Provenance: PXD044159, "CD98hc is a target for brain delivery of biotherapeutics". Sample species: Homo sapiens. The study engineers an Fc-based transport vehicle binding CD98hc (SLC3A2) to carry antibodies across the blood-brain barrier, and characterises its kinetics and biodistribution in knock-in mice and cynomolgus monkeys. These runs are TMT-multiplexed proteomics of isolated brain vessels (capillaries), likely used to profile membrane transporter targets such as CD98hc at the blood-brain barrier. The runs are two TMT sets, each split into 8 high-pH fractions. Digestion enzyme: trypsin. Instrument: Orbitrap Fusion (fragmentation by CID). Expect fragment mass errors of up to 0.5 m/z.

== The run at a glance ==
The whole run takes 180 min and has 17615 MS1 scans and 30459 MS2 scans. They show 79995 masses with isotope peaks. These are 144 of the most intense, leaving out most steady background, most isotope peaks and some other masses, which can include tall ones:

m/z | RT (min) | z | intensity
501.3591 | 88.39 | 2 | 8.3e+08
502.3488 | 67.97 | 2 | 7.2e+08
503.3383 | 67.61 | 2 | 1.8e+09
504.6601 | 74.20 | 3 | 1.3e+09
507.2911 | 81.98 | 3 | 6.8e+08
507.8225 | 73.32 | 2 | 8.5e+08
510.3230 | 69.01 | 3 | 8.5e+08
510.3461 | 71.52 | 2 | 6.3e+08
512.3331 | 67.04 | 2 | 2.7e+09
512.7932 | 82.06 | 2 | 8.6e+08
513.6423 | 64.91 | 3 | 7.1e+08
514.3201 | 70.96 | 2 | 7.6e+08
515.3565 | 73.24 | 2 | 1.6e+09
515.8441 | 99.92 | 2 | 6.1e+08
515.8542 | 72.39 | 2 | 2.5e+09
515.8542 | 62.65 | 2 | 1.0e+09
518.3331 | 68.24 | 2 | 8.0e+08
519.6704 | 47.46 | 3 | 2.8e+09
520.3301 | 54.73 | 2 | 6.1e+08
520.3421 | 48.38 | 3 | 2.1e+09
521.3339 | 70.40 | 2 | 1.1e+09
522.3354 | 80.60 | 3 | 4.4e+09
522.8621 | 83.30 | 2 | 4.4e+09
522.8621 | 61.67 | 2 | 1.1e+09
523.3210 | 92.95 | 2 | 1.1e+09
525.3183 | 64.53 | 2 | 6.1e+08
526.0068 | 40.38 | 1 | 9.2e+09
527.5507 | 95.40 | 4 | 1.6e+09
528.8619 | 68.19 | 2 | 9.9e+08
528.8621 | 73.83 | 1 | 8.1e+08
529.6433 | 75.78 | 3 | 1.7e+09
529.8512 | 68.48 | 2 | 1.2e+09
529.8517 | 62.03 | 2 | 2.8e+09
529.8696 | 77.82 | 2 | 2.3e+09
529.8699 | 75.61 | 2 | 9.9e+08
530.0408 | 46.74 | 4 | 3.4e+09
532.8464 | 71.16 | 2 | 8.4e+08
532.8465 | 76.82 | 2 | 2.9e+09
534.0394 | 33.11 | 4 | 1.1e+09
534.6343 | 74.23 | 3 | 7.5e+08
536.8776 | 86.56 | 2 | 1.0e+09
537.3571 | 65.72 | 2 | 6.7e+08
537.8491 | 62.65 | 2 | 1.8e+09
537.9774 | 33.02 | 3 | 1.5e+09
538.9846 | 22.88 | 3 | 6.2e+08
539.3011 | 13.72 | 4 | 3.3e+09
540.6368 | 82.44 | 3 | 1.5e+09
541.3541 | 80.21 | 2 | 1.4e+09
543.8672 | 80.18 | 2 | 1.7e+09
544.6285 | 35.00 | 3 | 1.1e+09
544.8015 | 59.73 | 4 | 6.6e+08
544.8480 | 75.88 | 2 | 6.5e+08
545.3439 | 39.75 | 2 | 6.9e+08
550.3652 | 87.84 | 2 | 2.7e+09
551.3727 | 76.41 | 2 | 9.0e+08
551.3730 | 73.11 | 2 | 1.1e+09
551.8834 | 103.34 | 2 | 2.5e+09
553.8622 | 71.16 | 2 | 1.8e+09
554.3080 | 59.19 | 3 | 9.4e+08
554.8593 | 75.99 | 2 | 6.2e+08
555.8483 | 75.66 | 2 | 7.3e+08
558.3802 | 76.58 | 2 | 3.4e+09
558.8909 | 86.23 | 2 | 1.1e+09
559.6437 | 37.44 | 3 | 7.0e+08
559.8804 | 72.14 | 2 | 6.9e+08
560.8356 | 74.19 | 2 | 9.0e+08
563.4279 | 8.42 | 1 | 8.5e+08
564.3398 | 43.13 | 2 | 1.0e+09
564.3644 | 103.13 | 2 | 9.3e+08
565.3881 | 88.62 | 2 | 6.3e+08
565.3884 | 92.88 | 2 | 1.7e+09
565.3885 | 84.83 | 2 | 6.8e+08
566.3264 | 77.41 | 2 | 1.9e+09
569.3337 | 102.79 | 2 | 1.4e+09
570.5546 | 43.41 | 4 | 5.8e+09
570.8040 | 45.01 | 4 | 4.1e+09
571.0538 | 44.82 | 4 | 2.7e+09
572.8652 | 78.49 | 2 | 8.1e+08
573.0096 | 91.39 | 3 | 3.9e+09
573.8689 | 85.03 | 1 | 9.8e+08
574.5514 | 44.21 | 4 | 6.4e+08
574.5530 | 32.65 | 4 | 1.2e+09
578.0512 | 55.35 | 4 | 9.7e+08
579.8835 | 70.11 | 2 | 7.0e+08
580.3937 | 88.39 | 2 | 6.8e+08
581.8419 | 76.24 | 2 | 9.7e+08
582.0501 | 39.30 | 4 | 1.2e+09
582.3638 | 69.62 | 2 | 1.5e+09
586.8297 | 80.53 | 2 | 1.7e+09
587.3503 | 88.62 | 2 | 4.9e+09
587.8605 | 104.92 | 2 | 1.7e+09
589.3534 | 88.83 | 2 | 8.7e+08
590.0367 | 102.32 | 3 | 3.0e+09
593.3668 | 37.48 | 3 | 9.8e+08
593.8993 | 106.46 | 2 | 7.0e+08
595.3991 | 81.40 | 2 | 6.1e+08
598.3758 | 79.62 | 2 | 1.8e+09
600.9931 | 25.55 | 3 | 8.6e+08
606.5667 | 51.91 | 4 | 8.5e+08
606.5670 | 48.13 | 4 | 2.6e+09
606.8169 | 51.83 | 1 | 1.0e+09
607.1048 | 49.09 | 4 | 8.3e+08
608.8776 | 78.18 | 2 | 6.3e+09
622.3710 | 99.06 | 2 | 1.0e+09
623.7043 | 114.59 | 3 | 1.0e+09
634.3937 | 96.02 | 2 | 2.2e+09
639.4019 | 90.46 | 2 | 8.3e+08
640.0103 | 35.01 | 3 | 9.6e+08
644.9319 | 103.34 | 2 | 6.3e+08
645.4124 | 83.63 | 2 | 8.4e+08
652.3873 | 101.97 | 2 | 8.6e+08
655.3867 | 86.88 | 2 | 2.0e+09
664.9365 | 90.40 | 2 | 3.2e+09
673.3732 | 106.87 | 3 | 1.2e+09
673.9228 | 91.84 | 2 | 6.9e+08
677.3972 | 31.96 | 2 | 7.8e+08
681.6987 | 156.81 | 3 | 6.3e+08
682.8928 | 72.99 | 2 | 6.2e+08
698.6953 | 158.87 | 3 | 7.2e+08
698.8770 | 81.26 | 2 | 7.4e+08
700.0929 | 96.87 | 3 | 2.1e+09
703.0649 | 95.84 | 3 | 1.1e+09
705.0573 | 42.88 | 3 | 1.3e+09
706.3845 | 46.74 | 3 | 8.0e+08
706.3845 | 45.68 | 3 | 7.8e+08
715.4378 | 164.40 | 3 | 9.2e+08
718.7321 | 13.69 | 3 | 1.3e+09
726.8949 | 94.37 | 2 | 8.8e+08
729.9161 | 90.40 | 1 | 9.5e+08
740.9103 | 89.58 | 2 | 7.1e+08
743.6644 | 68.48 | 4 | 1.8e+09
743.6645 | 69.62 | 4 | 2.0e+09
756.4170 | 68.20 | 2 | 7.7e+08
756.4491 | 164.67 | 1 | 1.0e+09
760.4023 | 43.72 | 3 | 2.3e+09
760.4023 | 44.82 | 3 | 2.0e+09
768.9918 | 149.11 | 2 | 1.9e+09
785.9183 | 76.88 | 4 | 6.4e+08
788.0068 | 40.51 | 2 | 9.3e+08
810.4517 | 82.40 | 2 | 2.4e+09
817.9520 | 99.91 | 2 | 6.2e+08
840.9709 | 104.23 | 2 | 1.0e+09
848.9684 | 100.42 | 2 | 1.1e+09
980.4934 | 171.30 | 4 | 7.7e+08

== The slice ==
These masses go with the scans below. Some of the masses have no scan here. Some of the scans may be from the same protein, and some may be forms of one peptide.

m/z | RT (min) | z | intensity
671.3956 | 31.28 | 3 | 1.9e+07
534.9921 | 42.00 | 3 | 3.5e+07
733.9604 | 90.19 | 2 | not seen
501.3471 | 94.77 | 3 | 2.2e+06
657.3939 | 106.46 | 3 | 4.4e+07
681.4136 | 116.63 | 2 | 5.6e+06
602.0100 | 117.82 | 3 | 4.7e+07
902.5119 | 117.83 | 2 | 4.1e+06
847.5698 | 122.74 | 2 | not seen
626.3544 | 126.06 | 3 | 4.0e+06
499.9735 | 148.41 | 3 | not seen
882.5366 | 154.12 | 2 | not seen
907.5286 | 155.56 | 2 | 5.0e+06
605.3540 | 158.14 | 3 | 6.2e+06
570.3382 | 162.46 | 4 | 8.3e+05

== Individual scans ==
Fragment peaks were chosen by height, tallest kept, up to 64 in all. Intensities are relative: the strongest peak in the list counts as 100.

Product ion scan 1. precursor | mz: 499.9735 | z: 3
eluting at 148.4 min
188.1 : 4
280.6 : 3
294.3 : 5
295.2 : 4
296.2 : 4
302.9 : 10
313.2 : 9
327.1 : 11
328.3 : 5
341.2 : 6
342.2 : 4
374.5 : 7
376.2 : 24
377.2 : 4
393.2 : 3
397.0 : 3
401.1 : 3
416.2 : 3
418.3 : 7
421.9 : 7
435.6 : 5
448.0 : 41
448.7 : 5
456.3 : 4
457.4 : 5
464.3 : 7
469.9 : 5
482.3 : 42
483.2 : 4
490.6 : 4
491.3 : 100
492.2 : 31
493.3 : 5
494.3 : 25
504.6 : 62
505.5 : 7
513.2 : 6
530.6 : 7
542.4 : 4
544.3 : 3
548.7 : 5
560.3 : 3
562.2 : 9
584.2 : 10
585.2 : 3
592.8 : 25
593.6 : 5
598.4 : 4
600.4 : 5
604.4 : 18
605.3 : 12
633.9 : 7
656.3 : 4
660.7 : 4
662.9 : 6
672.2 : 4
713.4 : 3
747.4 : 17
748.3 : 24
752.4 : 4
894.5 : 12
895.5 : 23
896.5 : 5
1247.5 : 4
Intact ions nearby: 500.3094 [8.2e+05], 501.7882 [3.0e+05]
Fragment assignments: 376.2 is y1 +K(tmt) | 491.3 is y2 +D | 604.4 is y3 +I | 302.9 is y3 2+ | 747.4 is b5 | 894.5 is b6 +F | 448.0 is b6 2+ | 504.6 is b7 2+ +I | 562.2 is b8 2+ +D | 494.3 is prec-H2O 3+ | 377.2 is y1 M+1 | 492.2 is y2 M+1
Suggested sequence: (tmt)-AVALYFIDK(tmt)
P(correct): 70%
Protein: DNA topoisomerase 1 (TOP1, P11387) (or a close relative), if the peptide is right

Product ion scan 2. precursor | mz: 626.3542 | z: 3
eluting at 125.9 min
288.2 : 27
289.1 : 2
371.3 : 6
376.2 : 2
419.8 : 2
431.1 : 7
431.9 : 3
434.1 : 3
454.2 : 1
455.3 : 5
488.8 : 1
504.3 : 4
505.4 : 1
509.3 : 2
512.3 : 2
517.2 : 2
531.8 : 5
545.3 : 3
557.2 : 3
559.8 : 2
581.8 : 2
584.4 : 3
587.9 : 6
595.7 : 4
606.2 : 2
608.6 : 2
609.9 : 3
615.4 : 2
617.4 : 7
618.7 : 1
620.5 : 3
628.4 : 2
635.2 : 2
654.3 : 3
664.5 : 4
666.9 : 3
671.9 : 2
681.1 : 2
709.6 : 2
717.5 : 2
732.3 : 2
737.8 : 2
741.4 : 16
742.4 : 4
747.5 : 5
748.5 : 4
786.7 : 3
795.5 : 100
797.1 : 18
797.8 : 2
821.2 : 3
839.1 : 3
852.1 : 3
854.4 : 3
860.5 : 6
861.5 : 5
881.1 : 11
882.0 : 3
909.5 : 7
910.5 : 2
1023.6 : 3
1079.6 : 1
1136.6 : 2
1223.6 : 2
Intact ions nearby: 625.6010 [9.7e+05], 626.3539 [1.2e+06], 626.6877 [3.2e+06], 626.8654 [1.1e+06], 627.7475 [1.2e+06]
Fragment assignments: 288.2 is y2 +IR | 654.3 is y5 +HND | 741.4 is y6 +S | 371.3 is y6 2+ | 854.4 is y7 +L | 584.4 is b3 +(tmt)-QLI | 747.5 is b4 +Y | 860.5 is b5 +L | 1023.6 is b6 +Y | 795.5 is b11 2+ | 852.1 is b12 2+ +I | 742.4 is y6 M+1
Suggested sequence: (tmt)-QLIYLYLSHNDIR
P(correct): 99%
Protein: Chondroadherin (CHAD, O15335)

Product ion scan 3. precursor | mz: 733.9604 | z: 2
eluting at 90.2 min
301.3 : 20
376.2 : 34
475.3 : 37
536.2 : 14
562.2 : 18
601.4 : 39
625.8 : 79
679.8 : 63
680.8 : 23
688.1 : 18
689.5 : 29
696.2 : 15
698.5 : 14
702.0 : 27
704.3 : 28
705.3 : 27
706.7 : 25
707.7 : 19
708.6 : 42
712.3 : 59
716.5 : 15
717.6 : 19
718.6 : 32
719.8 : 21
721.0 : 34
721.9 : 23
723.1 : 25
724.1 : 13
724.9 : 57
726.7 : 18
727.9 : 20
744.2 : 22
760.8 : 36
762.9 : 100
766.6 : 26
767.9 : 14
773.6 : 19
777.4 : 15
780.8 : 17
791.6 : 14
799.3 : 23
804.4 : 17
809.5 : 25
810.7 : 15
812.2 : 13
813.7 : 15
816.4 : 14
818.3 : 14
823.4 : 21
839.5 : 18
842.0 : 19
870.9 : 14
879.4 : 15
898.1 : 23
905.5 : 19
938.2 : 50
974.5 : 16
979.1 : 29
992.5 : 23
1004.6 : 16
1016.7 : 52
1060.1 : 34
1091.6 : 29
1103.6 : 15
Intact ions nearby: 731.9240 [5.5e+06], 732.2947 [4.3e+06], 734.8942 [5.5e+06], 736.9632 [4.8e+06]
Fragment assignments: 376.2 is y1 +K(tmt) | 475.3 is y2 +V | 689.5 is y4 +TL | 905.5 is y6 +SE | 1004.6 is y7 +V | 1103.6 is y8 +V | 562.2 is b5 | 879.4 is b8 +SET | 992.5 is b9 +L | 1091.6 is b10 +V | 974.5 is b9-H2O | 724.9 is prec-H2O 2+
Suggested sequence: LHIVVSETLVK(tmt)
P(correct): 99%
Protein: Collagen alpha-1(XIV) chain (COL14A1, Q05707)

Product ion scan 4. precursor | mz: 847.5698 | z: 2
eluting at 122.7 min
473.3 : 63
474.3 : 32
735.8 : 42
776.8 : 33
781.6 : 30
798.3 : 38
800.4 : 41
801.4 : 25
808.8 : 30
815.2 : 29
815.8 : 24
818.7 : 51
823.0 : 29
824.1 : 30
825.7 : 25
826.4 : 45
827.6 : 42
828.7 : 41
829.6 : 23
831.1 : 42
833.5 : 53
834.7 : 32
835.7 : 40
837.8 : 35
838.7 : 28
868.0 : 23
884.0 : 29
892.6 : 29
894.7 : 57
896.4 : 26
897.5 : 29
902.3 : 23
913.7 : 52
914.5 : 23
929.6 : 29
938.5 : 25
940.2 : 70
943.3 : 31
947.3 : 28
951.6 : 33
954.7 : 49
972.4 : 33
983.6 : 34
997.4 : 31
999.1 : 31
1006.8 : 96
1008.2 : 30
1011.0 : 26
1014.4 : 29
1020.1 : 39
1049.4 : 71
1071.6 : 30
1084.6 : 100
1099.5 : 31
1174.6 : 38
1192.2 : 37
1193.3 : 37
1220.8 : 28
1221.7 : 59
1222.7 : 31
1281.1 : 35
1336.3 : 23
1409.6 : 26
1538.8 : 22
Fragment assignments: nothing assigned
Suggested sequence: unknown

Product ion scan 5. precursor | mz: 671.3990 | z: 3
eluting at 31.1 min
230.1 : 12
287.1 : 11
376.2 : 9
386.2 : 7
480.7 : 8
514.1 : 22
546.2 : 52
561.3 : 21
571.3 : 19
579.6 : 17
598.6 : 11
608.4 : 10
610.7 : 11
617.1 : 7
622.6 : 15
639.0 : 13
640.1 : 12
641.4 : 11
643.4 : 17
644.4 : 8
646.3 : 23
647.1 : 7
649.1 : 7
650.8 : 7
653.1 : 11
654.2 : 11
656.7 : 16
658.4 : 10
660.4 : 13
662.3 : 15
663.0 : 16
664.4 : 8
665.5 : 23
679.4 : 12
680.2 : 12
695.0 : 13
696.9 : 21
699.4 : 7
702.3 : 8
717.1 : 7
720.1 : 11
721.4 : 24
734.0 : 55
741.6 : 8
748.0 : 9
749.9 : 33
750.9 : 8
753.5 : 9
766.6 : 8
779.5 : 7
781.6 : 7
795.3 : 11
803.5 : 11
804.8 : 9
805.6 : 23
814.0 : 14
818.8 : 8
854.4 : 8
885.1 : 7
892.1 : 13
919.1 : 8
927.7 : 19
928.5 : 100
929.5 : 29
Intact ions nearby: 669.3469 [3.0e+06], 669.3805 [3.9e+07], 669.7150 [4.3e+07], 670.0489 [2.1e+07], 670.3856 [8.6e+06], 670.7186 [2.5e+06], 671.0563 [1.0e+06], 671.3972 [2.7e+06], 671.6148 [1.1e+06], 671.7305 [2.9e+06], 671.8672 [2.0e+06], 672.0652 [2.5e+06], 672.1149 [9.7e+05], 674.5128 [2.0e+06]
Fragment assignments: 376.2 is y1 +K(tmt) | 546.2 is y3 +P(ox)G | 480.7 is y5 2+ +GK(tmt) | 579.6 is y7 2+ +PT | 608.4 is y8 2+ +G | 721.4 is y10 2+ +P(ox)P(ox) | 749.9 is y11 2+ +G | 814.0 is y12 2+ +Q | 287.1 is b1 +(tmt)-G | 386.2 is b2 +V | 514.1 is b3 +Q | 571.3 is b4 +G | 854.4 is b7 +P(ox)P(ox)G | 734.0 is b11 2+ | 818.8 is b13 2+ +P(ox)G
Suggested sequence: (tmt)-GVQGP(ox)P(ox)GPTGK(tmt)P(ox)GK(tmt)
P(correct): 75%
Protein: Collagen alpha-1(XI) chain (COL11A1, P12107), if the peptide is right

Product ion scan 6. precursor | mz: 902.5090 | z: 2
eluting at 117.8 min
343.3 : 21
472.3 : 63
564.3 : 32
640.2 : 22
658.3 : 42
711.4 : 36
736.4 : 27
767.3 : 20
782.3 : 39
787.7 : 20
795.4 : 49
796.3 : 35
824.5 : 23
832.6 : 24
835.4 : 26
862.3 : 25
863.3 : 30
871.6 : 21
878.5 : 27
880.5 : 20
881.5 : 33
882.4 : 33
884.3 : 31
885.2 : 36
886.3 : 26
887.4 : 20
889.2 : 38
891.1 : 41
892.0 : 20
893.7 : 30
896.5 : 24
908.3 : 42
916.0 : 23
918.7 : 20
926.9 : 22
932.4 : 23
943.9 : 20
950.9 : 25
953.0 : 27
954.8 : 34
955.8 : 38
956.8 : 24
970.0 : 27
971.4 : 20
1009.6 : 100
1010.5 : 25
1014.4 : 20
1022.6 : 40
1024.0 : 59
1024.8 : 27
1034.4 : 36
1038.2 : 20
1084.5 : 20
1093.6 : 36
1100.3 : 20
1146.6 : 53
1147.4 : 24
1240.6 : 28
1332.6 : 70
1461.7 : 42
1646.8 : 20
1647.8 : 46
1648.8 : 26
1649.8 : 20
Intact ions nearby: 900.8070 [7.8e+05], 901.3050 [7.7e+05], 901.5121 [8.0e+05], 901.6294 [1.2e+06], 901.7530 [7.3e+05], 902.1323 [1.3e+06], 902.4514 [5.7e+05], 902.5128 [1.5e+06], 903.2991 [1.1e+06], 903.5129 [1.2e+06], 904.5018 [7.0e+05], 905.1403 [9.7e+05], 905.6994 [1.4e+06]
Fragment assignments: 564.3 is y3 +STK(tmt) | 711.4 is y4 +F | 782.3 is y5 +A | 896.5 is y6 +N | 1009.6 is y7 +L | 1146.6 is y8 +H | 1332.6 is y9 +W | 1461.7 is y10 +E | 343.3 is b1 +(tmt)-I | 472.3 is b2 +E | 658.3 is b3 +W | 795.4 is b4 +H | 1022.6 is b6 +LN | 1093.6 is b7 +A | 1240.6 is b8 +F | 878.5 is y6-H2O | 767.3 is a4 | 880.5 is a5 | 893.7 is prec-H2O 2+ | 1010.5 is y7 M+1
Suggested sequence: (tmt)-IEWHLNAFSTK(tmt)
P(correct): 99%
Protein: Collagen alpha-1(XIV) chain (COL14A1, Q05707)

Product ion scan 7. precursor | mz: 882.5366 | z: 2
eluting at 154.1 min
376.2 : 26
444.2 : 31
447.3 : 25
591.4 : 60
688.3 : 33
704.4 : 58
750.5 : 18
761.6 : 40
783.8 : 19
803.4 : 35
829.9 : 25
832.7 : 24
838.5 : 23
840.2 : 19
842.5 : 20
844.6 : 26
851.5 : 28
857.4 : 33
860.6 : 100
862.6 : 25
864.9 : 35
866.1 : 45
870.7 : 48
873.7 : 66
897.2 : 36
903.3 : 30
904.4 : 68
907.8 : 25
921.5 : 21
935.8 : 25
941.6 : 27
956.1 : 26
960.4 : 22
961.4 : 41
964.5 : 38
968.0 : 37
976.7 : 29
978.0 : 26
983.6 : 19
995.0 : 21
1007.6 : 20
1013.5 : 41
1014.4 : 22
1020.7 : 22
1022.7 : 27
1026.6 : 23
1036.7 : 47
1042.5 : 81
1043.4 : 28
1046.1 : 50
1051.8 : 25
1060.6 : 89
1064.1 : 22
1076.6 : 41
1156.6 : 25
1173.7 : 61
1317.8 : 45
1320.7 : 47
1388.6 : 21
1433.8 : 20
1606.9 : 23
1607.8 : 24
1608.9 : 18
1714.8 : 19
Fragment assignments: 376.2 is y1 +K(tmt) | 447.3 is y2 +A | 688.3 is y4 +LQ | 803.4 is y5 +N(deam) | 904.4 is y6 +T | 1060.6 is y8 +GV | 1173.7 is y9 +L | 1320.7 is y10 +F | 1433.8 is y11 +L | 444.2 is b2 +(tmt)-TL | 591.4 is b3 +F | 704.4 is b4 +L | 761.6 is b5 +G | 860.6 is b6 +V | 961.4 is b7 +T | 1076.6 is b8 +N(deam) | 1317.8 is b10 +LQ | 1388.6 is b11 +A | 1156.6 is y9-NH3 | 842.5 is b6-H2O | 873.7 is prec-H2O 2+
Suggested sequence: (tmt)-TLFLGVTN(deam)LQAK(tmt)
P(correct): 95%
Protein: Collagen alpha-1(XIV) chain (COL14A1, Q05707)

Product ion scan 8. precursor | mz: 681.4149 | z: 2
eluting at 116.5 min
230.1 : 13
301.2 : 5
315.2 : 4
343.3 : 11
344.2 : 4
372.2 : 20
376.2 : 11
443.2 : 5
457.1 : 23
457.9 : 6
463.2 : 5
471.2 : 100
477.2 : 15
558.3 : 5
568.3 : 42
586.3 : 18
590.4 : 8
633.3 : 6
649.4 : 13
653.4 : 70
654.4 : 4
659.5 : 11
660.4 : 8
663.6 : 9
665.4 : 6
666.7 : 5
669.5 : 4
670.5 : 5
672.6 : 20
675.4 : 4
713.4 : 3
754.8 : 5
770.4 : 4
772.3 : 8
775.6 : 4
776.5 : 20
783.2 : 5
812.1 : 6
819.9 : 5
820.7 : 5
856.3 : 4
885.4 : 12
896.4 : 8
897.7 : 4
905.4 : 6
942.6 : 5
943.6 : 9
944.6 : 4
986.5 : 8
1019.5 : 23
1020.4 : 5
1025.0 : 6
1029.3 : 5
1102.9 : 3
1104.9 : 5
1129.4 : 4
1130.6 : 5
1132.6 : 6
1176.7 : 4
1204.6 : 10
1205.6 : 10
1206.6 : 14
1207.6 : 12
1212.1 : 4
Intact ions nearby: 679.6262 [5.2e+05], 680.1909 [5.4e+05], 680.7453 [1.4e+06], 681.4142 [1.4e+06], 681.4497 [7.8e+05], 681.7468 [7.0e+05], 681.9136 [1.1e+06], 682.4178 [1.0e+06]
Fragment assignments: 376.2 is y1 +K(tmt) | 477.2 is y2 +T | 590.4 is y3 +L | 776.5 is y4 +W | 905.4 is y5 +E | 1019.5 is y6 +N | 343.3 is b1 +(tmt)-I | 586.3 is b3 +NE | 772.3 is b4 +W | 885.4 is b5 +L | 986.5 is b6 +T | 568.3 is b3-H2O | 315.2 is a1 | 558.3 is a3 | 672.6 is prec-H2O 2+ | 1020.4 is y6 M+1
Suggested sequence: (tmt)-INEWLTK(tmt)
P(correct): 99%
Protein: Caldesmon (CALD1, Q05682)

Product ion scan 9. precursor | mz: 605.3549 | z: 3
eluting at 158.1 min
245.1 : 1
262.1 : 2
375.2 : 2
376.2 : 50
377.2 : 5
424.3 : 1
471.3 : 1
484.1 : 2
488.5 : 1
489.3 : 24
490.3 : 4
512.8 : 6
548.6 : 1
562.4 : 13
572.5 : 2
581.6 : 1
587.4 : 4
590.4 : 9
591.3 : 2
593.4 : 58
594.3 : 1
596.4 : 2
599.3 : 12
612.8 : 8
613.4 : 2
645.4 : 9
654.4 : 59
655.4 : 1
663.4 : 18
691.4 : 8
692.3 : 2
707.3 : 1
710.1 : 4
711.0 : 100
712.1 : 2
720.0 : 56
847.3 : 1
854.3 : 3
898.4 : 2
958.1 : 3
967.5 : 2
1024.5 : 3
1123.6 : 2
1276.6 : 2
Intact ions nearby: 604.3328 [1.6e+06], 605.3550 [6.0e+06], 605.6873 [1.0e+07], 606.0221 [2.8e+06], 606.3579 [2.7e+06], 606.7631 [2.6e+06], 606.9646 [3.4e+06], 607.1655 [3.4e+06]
Fragment assignments: 376.2 is y1 +K(tmt) | 489.3 is y2 +L | 590.4 is y3 +T | 691.4 is y4 +T | 707.3 is b5 | 854.3 is b6 +F | 967.5 is b7 +L | 484.1 is b7 2+ | 1024.5 is b8 +G | 512.8 is b8 2+ | 1123.6 is b9 +V | 562.4 is b9 2+ | 612.8 is b10 2+ +T | 663.4 is b11 2+ +T | 720.0 is b12 2+ +L | 654.4 is b11-H2O 2+ | 711.0 is b12-H2O 2+ | 599.3 is prec-H2O 3+ | 490.3 is y2 M+1 | 591.3 is y3 M+1 | 692.3 is y4 M+1
Suggested sequence: (tmt)-FSDGAFLGVTTLK(tmt)
P(correct): 99%
Protein: Chondroadherin (CHAD, O15335)

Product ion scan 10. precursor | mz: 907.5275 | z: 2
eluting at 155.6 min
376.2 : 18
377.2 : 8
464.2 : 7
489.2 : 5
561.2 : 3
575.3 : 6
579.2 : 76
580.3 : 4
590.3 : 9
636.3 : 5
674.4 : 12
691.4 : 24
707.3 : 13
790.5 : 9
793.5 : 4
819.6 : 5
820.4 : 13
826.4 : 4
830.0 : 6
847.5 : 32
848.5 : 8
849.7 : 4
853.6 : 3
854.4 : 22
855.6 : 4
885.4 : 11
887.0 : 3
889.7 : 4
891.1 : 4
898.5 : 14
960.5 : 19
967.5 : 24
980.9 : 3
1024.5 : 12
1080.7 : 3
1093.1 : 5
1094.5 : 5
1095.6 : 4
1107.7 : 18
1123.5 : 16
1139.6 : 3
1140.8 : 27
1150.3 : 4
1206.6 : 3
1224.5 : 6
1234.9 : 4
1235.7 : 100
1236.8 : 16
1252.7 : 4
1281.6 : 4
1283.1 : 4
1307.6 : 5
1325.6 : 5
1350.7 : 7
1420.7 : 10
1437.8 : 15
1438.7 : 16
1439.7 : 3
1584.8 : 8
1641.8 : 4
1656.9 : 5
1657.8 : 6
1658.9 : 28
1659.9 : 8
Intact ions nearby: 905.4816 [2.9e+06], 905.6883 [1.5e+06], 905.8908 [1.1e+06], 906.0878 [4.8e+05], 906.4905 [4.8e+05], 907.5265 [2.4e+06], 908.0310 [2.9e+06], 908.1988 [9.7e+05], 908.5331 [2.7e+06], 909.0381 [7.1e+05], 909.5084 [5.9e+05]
Same neutral mass as scan 9, at another charge, but 3 min earlier. Recurring here: scan 9's b6, b7, b8, b9, y1, y2, y3 and y4.
Fragment assignments: 376.2 is y1 +K(tmt) | 489.2 is y2 +L | 590.3 is y3 +T | 691.4 is y4 +T | 790.5 is y5 +V | 847.5 is y6 +G | 960.5 is y7 +L | 1107.7 is y8 +F | 1235.7 is y10 +GA | 1350.7 is y11 +D | 1437.8 is y12 +S | 377.2 is b1 +(tmt)-F | 464.2 is b2 +S | 579.2 is b3 +D | 636.3 is b4 +G | 707.3 is b5 +A | 854.4 is b6 +F | 967.5 is b7 +L | 1024.5 is b8 +G | 1123.5 is b9 +V | 1224.5 is b10 +T | 1325.6 is b11 +T | 1438.7 is b12 +L | 674.4 is y4-NH3 | 561.2 is b3-H2O | 1206.6 is b10-H2O | 1307.6 is b11-H2O | 826.4 is a6 | 1420.7 is b12-H2O or y12-NH3 | 898.5 is prec-H2O 2+ | 580.3 is b3 M+1 | 848.5 is y6 M+1 | 1236.8 is y10 M+1 | 1439.7 is b12 M+1
Suggested sequence: (tmt)-FSDGAFLGVTTLK(tmt)
P(correct): 99%
Protein: Chondroadherin (CHAD, O15335)

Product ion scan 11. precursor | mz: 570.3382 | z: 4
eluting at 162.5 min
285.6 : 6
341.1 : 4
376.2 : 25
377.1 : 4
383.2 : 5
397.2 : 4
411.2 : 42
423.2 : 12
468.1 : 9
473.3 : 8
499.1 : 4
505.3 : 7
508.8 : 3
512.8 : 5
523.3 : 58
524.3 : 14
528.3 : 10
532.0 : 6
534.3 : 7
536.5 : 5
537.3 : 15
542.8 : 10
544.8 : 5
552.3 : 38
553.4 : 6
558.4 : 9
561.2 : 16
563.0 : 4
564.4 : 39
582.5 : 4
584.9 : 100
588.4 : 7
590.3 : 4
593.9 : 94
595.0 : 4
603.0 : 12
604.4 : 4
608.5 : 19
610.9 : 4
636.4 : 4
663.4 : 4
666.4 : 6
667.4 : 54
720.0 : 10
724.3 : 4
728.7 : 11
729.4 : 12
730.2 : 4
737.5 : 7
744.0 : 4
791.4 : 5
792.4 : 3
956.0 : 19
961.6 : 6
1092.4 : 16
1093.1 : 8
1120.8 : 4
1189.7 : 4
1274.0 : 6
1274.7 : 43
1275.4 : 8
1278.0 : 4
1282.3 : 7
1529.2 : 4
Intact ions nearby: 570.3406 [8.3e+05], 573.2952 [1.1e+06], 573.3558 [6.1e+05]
Fragment assignments: 376.2 is y1 +K(tmt) | 473.3 is y2 +P | 724.3 is y5 +PGP | 411.2 is y6 2+ +P | 468.1 is y7 2+ +I | 532.0 is y8 2+ +Q | 588.4 is y9 2+ +L | 744.0 is y12 2+ +PTL | 791.4 is b5 | 608.5 is b9 2+ | 729.4 is b11 2+ +QI | 542.8 is b8-H2O 2+ | 663.4 is b10-H2O 2+ | 720.0 is b11-H2O 2+ | 961.6 is a7 | 552.3 is b8 2+ or y3-H2O | 377.1 is y1 M+1
Suggested sequence: (tmt)-IMETSPTLLQIPPGPPK(tmt) at M+1
P(correct): 98%
Protein: Rab11 family-interacting protein 5 (RAB11FIP5, Q9BXF6)

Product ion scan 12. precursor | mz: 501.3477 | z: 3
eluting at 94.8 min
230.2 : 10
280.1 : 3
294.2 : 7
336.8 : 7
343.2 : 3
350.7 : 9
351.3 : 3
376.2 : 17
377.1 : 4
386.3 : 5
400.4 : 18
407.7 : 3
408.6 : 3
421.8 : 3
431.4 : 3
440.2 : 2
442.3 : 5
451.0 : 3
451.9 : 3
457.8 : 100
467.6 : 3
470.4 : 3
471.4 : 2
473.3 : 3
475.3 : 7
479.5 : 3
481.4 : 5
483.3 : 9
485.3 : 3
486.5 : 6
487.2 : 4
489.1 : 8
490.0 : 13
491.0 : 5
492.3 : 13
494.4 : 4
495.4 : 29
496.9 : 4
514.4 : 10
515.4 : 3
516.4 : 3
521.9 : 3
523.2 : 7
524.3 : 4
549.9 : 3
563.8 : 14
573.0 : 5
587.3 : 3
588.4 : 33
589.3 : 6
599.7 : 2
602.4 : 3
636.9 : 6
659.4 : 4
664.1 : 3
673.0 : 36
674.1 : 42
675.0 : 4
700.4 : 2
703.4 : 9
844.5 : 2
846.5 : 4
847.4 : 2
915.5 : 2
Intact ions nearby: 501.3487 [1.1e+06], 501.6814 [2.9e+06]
Fragment assignments: 376.2 is y1 +K(tmt) | 475.3 is y2 +V | 588.4 is y3 +I | 703.4 is y4 +D | 915.5 is y6 +VL | 587.3 is b1 +(tmt)-K(tmt) | 457.8 is b4 2+ +VLD | 514.4 is b5 2+ +I | 563.8 is b6 2+ +V | 400.4 is b3 2+ or y5-NH3 2+ | 495.4 is prec-H2O 3+ | 377.1 is y1 M+1 | 589.3 is y3 M+1
Suggested sequence: (tmt)-K(tmt)VLDIVK(tmt)
P(correct): 70%
Alternative assignments: (tmt)-K(tmt)LVLVDK(tmt), 15%; (tmt)-K(tmt)VLDVIK(tmt), 10%
More than one sequence is compatible with the scan.
Protein: Tubulin polyglutamylase TTLL7 (TTLL7, Q6ZT98), if the peptide is right

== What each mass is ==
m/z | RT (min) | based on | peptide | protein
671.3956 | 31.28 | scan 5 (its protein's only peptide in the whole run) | (tmt)-GVQGP(ox)P(ox)GPTGK(tmt)P(ox)GK(tmt) (uncertain) | COL11A1, if the peptide is right (rests on one peptide)
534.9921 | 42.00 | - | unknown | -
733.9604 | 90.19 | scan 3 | LHIVVSETLVK(tmt) | COL14A1
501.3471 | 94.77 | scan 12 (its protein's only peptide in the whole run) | (tmt)-K(tmt)VLDIVK(tmt) (uncertain) | TTLL7, if the peptide is right (rests on one peptide)
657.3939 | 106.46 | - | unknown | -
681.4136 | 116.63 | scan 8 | (tmt)-INEWLTK(tmt) | CALD1
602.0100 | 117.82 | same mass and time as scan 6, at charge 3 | (tmt)-IEWHLNAFSTK(tmt) | COL14A1
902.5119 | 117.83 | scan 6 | (tmt)-IEWHLNAFSTK(tmt) | COL14A1
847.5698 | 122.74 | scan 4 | unknown | -
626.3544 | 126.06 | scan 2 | (tmt)-QLIYLYLSHNDIR | CHAD
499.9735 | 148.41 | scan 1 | (tmt)-AVALYFIDK(tmt) (uncertain) | TOP1 (or a close relative), if the peptide is right
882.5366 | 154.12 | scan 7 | (tmt)-TLFLGVTN(deam)LQAK(tmt) | COL14A1
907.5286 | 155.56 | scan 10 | (tmt)-FSDGAFLGVTTLK(tmt) | CHAD
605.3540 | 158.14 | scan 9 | (tmt)-FSDGAFLGVTTLK(tmt) | CHAD
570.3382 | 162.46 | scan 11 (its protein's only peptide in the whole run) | (tmt)-IMETSPTLLQIPPGPPK(tmt) at M+1 | RAB11FIP5 (rests on one peptide)

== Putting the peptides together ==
- Scans 2, 9 and 10: 2 peptides of Chondroadherin (CHAD, O15335). These scans cover residues 100-112 and 259-271 of its 359 residues.
- Scans 3, 6 and 7: 3 peptides of Collagen alpha-1(XIV) chain (COL14A1, Q05707). These scans cover residues 208-218, 917-928 and 1360-1370 of its 1796 residues.